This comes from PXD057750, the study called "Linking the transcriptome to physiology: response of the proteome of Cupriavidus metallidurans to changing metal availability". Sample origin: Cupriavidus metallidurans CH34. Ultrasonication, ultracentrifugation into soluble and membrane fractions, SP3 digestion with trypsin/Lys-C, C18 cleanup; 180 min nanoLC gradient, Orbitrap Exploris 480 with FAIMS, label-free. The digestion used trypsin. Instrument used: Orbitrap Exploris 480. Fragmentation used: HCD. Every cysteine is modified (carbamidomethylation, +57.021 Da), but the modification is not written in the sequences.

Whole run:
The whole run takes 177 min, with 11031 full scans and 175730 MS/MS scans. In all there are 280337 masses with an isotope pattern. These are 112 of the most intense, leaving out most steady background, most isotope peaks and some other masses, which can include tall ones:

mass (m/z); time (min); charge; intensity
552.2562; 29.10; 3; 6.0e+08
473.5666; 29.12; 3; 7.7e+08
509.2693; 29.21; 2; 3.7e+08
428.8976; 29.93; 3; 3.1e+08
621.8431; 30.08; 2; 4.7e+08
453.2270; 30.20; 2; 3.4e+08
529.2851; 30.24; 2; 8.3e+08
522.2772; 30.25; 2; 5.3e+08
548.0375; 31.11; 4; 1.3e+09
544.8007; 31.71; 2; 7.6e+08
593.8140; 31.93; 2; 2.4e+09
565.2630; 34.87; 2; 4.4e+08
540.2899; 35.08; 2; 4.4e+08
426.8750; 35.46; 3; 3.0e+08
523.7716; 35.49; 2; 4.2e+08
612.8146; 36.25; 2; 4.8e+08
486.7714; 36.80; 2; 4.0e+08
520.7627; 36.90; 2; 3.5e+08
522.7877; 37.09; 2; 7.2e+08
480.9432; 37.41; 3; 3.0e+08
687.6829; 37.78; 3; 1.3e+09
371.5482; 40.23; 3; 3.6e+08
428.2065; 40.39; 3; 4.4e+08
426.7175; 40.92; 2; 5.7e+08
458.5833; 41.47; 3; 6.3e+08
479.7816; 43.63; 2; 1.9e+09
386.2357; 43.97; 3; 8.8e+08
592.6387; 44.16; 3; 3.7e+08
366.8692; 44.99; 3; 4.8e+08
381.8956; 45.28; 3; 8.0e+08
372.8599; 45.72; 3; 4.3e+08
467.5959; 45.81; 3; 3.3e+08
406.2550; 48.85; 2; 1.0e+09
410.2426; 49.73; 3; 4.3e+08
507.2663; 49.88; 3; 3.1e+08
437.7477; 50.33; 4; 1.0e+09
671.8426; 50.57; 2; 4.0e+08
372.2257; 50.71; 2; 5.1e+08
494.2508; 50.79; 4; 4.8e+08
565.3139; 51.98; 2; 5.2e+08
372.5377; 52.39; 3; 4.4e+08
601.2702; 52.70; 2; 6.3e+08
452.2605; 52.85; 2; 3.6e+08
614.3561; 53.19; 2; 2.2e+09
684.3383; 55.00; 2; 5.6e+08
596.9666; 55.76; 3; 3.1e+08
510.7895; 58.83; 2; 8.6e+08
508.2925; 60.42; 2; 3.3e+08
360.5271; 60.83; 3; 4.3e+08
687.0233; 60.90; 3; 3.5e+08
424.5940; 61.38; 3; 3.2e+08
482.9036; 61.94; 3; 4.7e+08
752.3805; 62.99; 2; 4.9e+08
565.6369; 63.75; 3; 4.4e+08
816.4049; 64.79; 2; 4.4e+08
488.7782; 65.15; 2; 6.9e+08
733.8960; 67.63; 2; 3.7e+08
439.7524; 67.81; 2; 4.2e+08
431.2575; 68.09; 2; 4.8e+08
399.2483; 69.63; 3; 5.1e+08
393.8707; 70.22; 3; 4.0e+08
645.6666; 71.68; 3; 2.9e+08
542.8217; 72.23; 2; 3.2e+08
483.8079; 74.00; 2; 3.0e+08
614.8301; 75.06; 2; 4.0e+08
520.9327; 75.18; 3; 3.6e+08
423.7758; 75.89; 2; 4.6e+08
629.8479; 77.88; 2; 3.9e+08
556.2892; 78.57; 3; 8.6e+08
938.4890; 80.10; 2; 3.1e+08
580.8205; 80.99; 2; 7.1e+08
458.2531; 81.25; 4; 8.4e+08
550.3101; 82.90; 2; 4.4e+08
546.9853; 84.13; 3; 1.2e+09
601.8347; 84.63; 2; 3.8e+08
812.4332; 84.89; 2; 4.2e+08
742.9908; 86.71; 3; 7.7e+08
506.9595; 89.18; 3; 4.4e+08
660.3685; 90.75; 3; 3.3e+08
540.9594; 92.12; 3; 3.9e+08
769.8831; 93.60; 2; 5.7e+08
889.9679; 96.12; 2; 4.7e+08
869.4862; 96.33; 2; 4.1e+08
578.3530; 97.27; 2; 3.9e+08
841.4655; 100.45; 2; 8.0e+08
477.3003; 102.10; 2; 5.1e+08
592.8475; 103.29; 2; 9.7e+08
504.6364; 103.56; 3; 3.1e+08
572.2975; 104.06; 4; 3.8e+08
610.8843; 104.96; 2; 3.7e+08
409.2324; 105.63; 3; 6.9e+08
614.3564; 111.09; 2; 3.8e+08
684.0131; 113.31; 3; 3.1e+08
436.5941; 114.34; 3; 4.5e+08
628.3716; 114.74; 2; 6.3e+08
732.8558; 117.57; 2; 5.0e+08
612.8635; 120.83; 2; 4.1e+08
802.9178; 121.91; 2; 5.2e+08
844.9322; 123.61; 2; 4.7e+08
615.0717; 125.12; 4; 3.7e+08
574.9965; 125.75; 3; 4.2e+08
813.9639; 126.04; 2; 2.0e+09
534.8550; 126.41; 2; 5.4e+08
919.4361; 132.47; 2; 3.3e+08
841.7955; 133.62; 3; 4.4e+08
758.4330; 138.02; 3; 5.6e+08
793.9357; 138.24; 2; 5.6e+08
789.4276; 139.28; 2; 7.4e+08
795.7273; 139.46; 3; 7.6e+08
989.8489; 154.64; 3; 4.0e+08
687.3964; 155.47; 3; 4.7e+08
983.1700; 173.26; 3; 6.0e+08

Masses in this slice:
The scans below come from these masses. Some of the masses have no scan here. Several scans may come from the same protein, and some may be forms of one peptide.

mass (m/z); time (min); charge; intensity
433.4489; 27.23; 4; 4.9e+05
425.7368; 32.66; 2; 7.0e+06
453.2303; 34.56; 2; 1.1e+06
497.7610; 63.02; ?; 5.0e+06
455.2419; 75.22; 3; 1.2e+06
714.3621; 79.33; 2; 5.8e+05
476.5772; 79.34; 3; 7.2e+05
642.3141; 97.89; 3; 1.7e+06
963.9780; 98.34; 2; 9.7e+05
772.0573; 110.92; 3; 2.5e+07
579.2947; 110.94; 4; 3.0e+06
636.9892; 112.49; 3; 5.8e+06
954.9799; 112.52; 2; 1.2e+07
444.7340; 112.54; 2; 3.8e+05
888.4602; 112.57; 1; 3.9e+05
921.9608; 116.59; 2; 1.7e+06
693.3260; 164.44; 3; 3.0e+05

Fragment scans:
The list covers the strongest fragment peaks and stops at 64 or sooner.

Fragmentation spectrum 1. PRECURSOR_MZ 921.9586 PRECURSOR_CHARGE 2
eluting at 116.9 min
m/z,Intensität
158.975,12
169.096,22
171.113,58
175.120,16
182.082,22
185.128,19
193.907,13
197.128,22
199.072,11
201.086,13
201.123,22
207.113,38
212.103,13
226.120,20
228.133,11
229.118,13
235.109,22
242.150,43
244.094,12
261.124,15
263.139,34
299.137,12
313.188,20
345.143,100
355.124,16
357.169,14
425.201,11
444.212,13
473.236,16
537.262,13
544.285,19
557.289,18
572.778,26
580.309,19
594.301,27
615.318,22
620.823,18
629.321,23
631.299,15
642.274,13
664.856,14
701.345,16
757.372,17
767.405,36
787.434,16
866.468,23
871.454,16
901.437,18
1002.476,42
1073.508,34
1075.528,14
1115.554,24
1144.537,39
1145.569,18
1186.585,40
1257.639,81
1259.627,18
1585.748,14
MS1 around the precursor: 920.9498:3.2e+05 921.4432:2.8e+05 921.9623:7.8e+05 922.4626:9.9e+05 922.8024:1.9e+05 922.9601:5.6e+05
Possible identities:
- GIADSLSDKDIAAVAAYY, 99%
Source protein: Cytochrome c, class IC 1 (Rmet_0987, Q1LPQ3)
Ions assigned: 171.113 b2, 182.082 y1, 242.150 b3, 313.188 int. AAVA, 345.143 y2, 444.212 b5, 557.289 b6, 629.321 b13(2+), 1002.476 b10, 1115.554 b11, 1186.585 b12, 1257.639 b13

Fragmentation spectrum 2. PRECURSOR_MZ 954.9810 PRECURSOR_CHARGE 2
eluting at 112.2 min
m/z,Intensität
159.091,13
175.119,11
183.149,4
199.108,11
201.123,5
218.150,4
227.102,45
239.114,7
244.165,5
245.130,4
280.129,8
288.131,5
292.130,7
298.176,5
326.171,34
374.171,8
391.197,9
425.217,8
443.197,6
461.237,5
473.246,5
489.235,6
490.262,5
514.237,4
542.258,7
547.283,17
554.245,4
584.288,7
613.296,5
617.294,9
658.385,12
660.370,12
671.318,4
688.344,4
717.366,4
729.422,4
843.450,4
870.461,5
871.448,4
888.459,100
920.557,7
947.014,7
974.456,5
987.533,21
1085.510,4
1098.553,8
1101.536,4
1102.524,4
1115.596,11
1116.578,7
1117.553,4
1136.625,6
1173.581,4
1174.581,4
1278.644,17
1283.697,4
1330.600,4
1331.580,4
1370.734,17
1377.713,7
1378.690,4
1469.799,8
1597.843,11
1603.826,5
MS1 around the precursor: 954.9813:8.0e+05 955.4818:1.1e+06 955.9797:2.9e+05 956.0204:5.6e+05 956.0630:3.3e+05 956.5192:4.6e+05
Possible identities:
- ASFPEVYQVPMLGGQSAK, 99%
Source protein: Cytochrome c, class IC 1 (Rmet_0987, Q1LPQ3)
Ions assigned: 201.123 y2-NH3, 218.150 y2, 288.131 b3-H2O, 326.171 int. PEV, 374.171 int. FPE, 391.197 int. VYQ, 489.235 int. PEVY, 490.262 y5, 514.237 b5-H2O, 547.283 y6, 584.288 int. PMLGGQ, 613.296 b6-H2O, 617.294 int. PEVYQ, 660.370 y7, 870.461 y9-H2O, 871.448 y9-NH3, 888.459 y9, 987.533 y10, 1098.553 y11-NH3, 1101.536 b10-NH3, 1115.596 y11, 1278.644 y12, 1377.713 y13, 1603.826 y15

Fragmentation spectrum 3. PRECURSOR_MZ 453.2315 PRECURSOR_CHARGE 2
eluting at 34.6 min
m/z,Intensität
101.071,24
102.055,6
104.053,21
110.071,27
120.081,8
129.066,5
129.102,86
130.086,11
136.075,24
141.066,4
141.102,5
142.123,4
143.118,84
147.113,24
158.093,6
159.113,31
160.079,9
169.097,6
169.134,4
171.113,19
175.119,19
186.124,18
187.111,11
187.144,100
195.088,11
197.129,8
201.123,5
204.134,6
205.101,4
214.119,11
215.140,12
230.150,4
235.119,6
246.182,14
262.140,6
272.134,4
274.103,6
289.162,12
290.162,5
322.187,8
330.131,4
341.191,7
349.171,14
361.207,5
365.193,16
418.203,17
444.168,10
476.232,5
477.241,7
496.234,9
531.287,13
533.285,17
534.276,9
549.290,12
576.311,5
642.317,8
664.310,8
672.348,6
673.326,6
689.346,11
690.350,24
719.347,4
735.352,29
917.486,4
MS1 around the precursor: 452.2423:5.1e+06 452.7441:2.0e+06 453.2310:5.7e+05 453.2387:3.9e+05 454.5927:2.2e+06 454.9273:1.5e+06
Possible identities:
- GIADSLSDK, 99%
Source protein: Cytochrome c, class IC 1 (Rmet_0987, Q1LPQ3)
Ions assigned: 129.102 y1-H2O, 130.086 y1-NH3, 143.118 a2, 147.113 y1, 171.113 b2, 262.140 y2, 274.103 int. ADS, 349.171 y3, 549.290 y5, 664.310 y6, 735.352 y7
Probable second peptide in the scan: HGLGMSDQIENR (3+), giving 175.119 y1, 195.088 b2, 289.162 y2, 365.193 b4, 418.203 y3, 496.234 b5, 531.287 y4

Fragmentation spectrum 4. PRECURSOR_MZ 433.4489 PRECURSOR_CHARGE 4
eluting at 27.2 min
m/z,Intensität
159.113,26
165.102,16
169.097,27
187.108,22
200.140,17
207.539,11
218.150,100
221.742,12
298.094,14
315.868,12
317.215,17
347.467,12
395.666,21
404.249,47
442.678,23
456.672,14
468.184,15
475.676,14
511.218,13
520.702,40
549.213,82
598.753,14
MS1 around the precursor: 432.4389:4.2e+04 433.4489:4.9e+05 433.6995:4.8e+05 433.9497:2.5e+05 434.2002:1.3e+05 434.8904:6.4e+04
Possible identities:
- FCHSNEHQGVMSVAK, 99%
Source protein: Hemerythrin-like protein (Rmet_2637, Q1LK12)
Ions assigned: 159.113 y3(2+), 169.097 int. SV-H2O, 187.108 int. SV, 200.140 y2-H2O, 218.150 y2, 298.094 int. CH, 317.215 y3, 347.467 b8(3+), 404.249 y4, 456.672 b7(2+), 468.184 int. HSNE, 520.702 b8(2+), 549.213 b9(2+), 598.753 b10(2+)

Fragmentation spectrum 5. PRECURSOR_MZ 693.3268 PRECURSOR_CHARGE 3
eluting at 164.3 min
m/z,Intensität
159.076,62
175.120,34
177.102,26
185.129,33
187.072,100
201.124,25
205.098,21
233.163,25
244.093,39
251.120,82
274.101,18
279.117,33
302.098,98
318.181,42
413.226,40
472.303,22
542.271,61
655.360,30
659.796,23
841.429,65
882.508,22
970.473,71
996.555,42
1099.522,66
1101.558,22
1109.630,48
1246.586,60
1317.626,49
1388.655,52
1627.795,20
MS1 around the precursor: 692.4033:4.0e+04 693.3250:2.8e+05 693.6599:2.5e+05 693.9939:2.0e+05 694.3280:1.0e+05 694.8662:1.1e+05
Possible identities:
- ADDAGFLAAFEEWIEHTR, 99%
Source protein: Hemerythrin-like protein (Rmet_2637, Q1LK12)
Ions assigned: 159.076 a2, 175.120 y1, 177.102 int. GF-CO, 185.129 int. LA, 187.072 b2, 205.098 int. GF, 244.093 int. DAG, 274.101 a3, 302.098 b3, 318.181 int. GFL, 413.226 y3, 542.271 y4, 655.360 y5, 841.429 y6, 970.473 y7, 1099.522 y8, 1246.586 y9, 1317.626 y10, 1388.655 y11

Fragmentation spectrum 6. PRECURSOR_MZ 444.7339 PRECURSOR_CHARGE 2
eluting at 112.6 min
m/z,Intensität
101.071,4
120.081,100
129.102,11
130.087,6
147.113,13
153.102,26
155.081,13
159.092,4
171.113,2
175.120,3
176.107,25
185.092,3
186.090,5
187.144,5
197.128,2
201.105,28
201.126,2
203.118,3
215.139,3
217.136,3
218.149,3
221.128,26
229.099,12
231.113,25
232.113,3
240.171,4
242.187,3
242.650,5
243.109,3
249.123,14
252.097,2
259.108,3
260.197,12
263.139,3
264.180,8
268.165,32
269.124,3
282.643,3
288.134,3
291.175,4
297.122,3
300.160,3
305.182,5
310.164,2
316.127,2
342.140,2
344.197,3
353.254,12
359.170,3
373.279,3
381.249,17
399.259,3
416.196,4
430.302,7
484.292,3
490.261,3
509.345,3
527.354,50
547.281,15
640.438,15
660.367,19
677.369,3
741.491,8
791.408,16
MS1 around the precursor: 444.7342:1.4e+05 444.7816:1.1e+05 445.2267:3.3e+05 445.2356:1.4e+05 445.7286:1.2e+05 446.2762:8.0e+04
Compared with scan 2, the neutral mass is about 1020.49 Da lighter. The two peak together, so the shorter may have broken off the longer in the ion source. The peaks in common include scan 2's y2, y5, y6 and y7.
Possible identities:
- PMLGGQSAK, 99%
Source protein: Cytochrome c, class IC 1 (Rmet_0987, Q1LPQ3)
Ions assigned: 101.071 Imm-Q, 129.102 y1-H2O, 130.087 y1-NH3, 147.113 y1, 201.105 a2, 218.149 y2, 229.099 b2, 305.182 y3, 490.261 y5, 547.281 y6, 660.367 y7, 791.408 y8

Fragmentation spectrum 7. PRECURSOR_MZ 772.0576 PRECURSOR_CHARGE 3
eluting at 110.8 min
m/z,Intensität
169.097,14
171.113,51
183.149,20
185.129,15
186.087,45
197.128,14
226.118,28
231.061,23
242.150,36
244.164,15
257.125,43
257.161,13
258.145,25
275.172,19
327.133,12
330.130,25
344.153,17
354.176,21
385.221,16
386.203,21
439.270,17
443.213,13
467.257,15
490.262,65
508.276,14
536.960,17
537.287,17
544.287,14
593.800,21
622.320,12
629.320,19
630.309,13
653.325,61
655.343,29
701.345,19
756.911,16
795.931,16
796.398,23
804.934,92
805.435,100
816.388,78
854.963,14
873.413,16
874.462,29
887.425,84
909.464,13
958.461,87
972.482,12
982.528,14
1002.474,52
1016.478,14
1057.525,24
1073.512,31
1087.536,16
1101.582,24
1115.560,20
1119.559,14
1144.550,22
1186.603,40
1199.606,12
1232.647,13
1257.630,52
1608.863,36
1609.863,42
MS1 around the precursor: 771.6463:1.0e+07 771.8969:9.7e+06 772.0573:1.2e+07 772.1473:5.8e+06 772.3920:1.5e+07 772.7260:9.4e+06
Against scan 1, the neutral mass is about 471.25 Da heavier. Recurring here: scan 1's b2, b3, b10, b11, b12, b13 and b13(2+). Shifted by that mass: scan 1's y1 to 653.325 (y5 here), y2 to 816.388 (y6 here).
Possible identities:
- GIADSLSDKDIAAVAAYYSQQK, 99%
Source protein: Cytochrome c, class IC 1 (Rmet_0987, Q1LPQ3)
Ions assigned: 171.113 b2, 185.129 int. IA, 242.150 b3, 257.125 int. QQ, 257.161 y2-H2O, 258.145 y2-NH3, 275.172 y2, 327.133 int. YY, 385.221 y3-H2O, 386.203 y3-NH3, 490.262 y4, 593.800 b12(2+), 629.320 b13(2+), 653.325 y5, 816.388 y6, 887.425 y7, 958.461 y8, 1002.474 b10, 1057.525 y9, 1115.560 b11, 1186.603 b12, 1199.606 y11, 1257.630 b13

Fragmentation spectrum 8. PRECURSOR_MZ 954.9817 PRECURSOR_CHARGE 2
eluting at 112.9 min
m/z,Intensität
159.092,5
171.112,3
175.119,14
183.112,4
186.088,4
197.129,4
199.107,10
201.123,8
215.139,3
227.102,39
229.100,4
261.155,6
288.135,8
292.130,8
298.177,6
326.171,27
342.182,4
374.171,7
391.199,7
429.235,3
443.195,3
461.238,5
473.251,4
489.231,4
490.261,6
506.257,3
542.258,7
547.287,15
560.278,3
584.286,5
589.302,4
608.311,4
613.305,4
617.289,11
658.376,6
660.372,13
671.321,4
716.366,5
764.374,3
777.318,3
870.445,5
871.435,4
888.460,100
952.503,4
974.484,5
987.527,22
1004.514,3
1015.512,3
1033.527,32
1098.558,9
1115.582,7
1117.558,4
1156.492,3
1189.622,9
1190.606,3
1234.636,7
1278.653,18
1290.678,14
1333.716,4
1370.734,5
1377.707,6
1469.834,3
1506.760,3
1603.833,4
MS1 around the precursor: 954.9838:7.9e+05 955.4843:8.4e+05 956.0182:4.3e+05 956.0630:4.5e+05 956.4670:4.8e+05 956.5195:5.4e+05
Same precursor as scan 2. Recurring here: scan 2's y6, y7, y9, y10, y11, y12, y13 and y15.
Possible identities:
- ASFPEVYQVPMLGGQSAK, 99%
Source protein: Cytochrome c, class IC 1 (Rmet_0987, Q1LPQ3)
Ions assigned: 171.112 int. LG, 186.088 int. GQ, 197.129 int. VP, 199.107 int. PE-CO, 201.123 y2-NH3, 227.102 int. PE, 229.100 int. PM, 288.135 b3-H2O, 292.130 int. YQ, 326.171 int. PEV, 342.182 int. PML, 374.171 int. FPE, 391.199 int. VYQ, 489.231 int. PEVY, 490.261 y5, 547.287 y6, 584.286 int. PMLGGQ, 613.305 b6-H2O, 617.289 int. PEVYQ, 660.372 y7, 870.445 y9-H2O, 871.435 y9-NH3, 888.460 y9, 987.527 y10, 1098.558 y11-NH3, 1115.582 y11, 1278.653 y12, 1377.707 y13, 1506.760 y14, 1603.833 y15

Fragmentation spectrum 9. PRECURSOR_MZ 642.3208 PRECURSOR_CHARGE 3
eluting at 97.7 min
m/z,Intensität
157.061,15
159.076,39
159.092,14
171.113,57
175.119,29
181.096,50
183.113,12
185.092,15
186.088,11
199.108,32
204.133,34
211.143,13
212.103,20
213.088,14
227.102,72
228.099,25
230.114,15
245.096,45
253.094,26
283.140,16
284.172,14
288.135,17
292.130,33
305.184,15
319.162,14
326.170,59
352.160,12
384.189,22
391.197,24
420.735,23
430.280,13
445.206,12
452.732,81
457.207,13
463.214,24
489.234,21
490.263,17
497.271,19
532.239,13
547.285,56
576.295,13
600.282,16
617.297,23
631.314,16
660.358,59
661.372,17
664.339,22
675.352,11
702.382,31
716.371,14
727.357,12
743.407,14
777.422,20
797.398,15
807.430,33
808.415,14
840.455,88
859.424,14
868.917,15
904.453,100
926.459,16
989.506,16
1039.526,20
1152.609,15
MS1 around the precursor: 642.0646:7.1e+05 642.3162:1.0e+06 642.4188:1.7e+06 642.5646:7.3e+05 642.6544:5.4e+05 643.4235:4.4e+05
Against scan 8, the neutral mass is about 15.99 Da heavier. Shared peaks include scan 8's y5, y6 and y7. Moved by the same mass: that scan's y9 to 904.453.
Possible identities:
- ASFPEVYQVPM(+15.99)LGGQSAK, 90%
Source protein: Cytochrome c, class IC 1 (Rmet_0987, Q1LPQ3)
Ions assigned: 159.076 b2, 288.135 b3-H2O, 305.184 y3, 326.170 int. PEV, 391.197 int. VYQ, 420.735 y9-CH4SO(2+), 452.732 y9(2+), 489.234 int. PEVY, 490.263 y5, 532.239 b5, 547.285 y6, 600.282 int. PM(+15.99)LGGQ, 617.297 int. PEVYQ, 631.314 b6, 660.358 y7, 743.407 y8-CH4SO, 840.455 y9-CH4SO, 904.453 y9

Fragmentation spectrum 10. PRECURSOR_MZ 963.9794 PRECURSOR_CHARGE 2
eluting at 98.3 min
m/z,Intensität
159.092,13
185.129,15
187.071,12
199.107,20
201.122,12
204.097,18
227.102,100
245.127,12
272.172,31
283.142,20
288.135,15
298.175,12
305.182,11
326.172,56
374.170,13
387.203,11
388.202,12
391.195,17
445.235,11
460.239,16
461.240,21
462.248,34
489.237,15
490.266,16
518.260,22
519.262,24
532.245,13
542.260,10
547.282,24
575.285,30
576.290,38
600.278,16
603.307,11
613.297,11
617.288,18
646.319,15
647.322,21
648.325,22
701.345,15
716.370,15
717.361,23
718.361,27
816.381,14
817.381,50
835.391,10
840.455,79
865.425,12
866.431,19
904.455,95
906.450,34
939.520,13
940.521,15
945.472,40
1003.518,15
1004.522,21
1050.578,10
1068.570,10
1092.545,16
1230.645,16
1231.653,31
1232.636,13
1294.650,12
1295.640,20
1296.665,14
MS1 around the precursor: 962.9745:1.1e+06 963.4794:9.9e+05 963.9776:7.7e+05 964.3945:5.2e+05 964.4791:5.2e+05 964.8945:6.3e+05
Possible identities:
- ASFPEVYQVPM(+15.99)LGGQSAK at M+2, 85%
Source protein: Cytochrome c, class IC 1 (Rmet_0987, Q1LPQ3)
Ions assigned: 201.122 y2-NH3, 288.135 b3-H2O, 305.182 y3, 490.266 y5, 532.245 b5, 547.282 y6, 613.297 b6-H2O, 840.455 y9-CH4SO, 904.455 y9, 939.520 y10-CH4SO, 940.521 y10-CH4SO 13C, 1003.518 y10, 1004.522 y10 13C, 1230.645 y12-CH4SO, 1231.653 y12-CH4SO 13C, 1294.650 y12

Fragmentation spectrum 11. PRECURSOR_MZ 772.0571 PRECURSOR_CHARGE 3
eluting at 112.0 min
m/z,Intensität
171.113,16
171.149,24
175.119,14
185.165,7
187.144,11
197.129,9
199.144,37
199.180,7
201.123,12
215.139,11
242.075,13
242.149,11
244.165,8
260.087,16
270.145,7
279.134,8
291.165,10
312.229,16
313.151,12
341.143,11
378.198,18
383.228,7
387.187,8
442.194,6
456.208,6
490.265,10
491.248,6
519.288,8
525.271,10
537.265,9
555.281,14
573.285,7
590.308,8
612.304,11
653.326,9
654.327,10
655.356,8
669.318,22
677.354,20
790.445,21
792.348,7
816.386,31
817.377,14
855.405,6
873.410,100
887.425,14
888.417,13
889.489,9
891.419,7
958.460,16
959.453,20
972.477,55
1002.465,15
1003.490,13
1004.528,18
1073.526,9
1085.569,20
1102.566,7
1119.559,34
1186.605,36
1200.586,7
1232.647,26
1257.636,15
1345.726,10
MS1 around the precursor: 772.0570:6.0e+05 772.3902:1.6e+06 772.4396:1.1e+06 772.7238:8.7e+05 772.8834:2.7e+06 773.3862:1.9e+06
Same precursor as scan 7. Shared peaks include scan 7's b10, b12, b13, y4, y5, y6, y7 and y8.
Possible identities:
- GIADSLSDKDIAAVAAYYSQQK, 90%
Source protein: Cytochrome c, class IC 1 (Rmet_0987, Q1LPQ3)
Ions assigned: 171.113 b2, 242.149 b3, 490.265 y4, 653.326 y5, 816.386 y6, 887.425 y7, 958.460 y8, 1002.465 b10, 1186.605 b12, 1257.636 b13
Probable second peptide in the scan: GDSVTLVGFGSFSSGK (2+), giving 260.087 b3, 291.165 y3, 378.198 y4, 573.285 b6, 669.318 y7, 873.410 y9, 972.477 y10, 1085.569 y11

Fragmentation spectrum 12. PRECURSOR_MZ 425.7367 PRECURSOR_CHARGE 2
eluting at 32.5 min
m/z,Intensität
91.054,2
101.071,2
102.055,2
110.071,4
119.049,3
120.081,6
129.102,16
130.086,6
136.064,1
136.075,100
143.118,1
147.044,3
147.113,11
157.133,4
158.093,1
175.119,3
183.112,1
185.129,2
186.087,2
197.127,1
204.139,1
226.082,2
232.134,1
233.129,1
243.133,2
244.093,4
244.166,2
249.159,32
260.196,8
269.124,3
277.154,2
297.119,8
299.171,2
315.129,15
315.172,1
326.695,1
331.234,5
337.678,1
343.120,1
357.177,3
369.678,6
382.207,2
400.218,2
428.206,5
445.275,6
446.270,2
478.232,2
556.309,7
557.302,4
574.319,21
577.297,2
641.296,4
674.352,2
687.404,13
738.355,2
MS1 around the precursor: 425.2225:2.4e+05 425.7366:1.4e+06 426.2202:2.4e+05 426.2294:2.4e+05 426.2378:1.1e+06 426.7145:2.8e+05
Possible identities:
- YIENALK, 99%
Source protein: Cytochrome c, class IC 1 (Rmet_0987, Q1LPQ3)
Ions assigned: 102.055 Imm-E, 129.102 y1-H2O, 130.086 y1-NH3, 136.075 Imm-Y, 147.113 y1, 157.133 int. AL-CO, 158.093 int. NA-CO, 185.129 int. AL, 186.087 int. NA, 226.082 int. EN-H2O, 243.133 int. IE, 244.093 int. EN, 249.159 a2, 260.196 y2, 277.154 b2, 297.119 int. ENA-H2O, 299.171 int. NAL, 315.129 int. ENA, 331.234 y3, 357.177 int. IEN, 445.275 y4, 556.309 y5-H2O, 574.319 y5, 687.404 y6

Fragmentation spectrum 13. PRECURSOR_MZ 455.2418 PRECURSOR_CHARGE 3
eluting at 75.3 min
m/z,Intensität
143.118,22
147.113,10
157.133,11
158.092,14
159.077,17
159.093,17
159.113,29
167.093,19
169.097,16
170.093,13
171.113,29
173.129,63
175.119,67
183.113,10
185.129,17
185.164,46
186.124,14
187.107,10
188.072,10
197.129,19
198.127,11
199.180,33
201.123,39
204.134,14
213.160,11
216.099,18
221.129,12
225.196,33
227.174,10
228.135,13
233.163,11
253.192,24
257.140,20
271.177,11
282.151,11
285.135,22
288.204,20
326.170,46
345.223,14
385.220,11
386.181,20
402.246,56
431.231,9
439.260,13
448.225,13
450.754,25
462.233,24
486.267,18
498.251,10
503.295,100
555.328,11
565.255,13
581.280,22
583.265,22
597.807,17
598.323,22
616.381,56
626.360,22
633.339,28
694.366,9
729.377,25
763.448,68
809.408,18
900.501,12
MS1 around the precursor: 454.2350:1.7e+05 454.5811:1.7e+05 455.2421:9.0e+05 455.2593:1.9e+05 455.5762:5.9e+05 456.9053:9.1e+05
Possible identities:
- GGTTFHFITGGIR, 99%
Source protein: Bifunctional deaminase-reductase-like protein (Rmet_4484, Q1LES7)
Ions assigned: 158.092 y1-NH3, 175.119 y1, 216.099 b3, 228.135 int. GGI, 271.177 y2-NH3, 288.204 y2, 345.223 y3, 385.220 y4-NH3, 386.181 int. TFH, 402.246 y4, 450.754 y8(2+), 486.267 y5-NH3, 503.295 y5, 583.265 b6-H2O, 616.381 y6, 763.448 y7, 900.501 y8

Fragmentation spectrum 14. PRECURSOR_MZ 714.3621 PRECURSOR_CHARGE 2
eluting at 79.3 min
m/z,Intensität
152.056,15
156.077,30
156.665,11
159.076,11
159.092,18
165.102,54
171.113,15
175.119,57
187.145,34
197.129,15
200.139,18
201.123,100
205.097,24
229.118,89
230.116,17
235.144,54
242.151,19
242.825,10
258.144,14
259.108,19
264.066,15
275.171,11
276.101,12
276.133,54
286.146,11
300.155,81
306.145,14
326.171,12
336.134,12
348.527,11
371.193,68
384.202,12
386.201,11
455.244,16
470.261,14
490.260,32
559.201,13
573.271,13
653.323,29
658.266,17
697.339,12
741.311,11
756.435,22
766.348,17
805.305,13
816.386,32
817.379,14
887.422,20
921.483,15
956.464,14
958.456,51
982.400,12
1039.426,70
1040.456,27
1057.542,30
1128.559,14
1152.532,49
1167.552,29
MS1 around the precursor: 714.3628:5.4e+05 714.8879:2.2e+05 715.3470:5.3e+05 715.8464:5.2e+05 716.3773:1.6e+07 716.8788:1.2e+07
Relative to scan 11, this peptide measures about 886.44 Da lighter. Shared peaks include scan 11's y4, y5, y6, y7 and y8. Moved by the same mass: scan 11's b13 to 371.193 (b4 here).
Possible identities:
- DIAAVAAYYSQQK, 99%
Source protein: Cytochrome c, class IC 1 (Rmet_0987, Q1LPQ3)
Ions assigned: 201.123 a2, 229.118 b2, 242.151 int. AAV, 258.144 y2-NH3, 275.171 y2, 300.155 b3, 306.145 int. AAY, 371.193 b4, 386.201 y3-NH3, 470.261 b5, 490.260 y4, 653.323 y5, 816.386 y6, 887.422 y7, 958.456 y8, 1128.559 y10

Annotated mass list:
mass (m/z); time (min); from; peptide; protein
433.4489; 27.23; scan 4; FCHSNEHQGVMSVAK; Hemerythrin-like protein (Q1LK12)
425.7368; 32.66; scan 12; YIENALK; Cytochrome c, class IC 1 (Q1LPQ3)
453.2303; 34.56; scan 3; GIADSLSDK; Cytochrome c, class IC 1 (Q1LPQ3)
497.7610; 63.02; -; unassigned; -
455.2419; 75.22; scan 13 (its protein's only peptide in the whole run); GGTTFHFITGGIR; Bifunctional deaminase-reductase-like protein (Q1LES7) (rests on one peptide)
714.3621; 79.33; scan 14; DIAAVAAYYSQQK; Cytochrome c, class IC 1 (Q1LPQ3)
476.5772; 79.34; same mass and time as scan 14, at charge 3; DIAAVAAYYSQQK; Cytochrome c, class IC 1 (Q1LPQ3)
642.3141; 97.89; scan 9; ASFPEVYQVPM(+15.99)LGGQSAK; Cytochrome c, class IC 1 (Q1LPQ3)
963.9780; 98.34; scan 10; ASFPEVYQVPM(+15.99)LGGQSAK at M+2; Cytochrome c, class IC 1 (Q1LPQ3)
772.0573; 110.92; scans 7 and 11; GIADSLSDKDIAAVAAYYSQQK; Cytochrome c, class IC 1 (Q1LPQ3)
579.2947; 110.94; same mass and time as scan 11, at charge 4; GIADSLSDKDIAAVAAYYSQQK; Cytochrome c, class IC 1 (Q1LPQ3)
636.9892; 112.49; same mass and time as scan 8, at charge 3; ASFPEVYQVPMLGGQSAK; Cytochrome c, class IC 1 (Q1LPQ3)
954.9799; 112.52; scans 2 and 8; ASFPEVYQVPMLGGQSAK; Cytochrome c, class IC 1 (Q1LPQ3)
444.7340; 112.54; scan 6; PMLGGQSAK; Cytochrome c, class IC 1 (Q1LPQ3)
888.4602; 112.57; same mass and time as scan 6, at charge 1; PMLGGQSAK; Cytochrome c, class IC 1 (Q1LPQ3)
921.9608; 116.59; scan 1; GIADSLSDKDIAAVAAYY; Cytochrome c, class IC 1 (Q1LPQ3)
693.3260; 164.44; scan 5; ADDAGFLAAFEEWIEHTR; Hemerythrin-like protein (Q1LK12)

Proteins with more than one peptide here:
- Scans 1, 2, 3, 6, 7, 8, 9, 10, 11, 12 and 14: 7 peptides of Cytochrome c, class IC 1 (Rmet_0987, Q1LPQ3). These scans cover residues 46-70 and 84-105 of its 114 residues.
- Scans 4 and 5: 2 peptides of Hemerythrin-like protein (Rmet_2637, Q1LK12). These scans cover residues 47-64 and 83-97 of its 160 residues.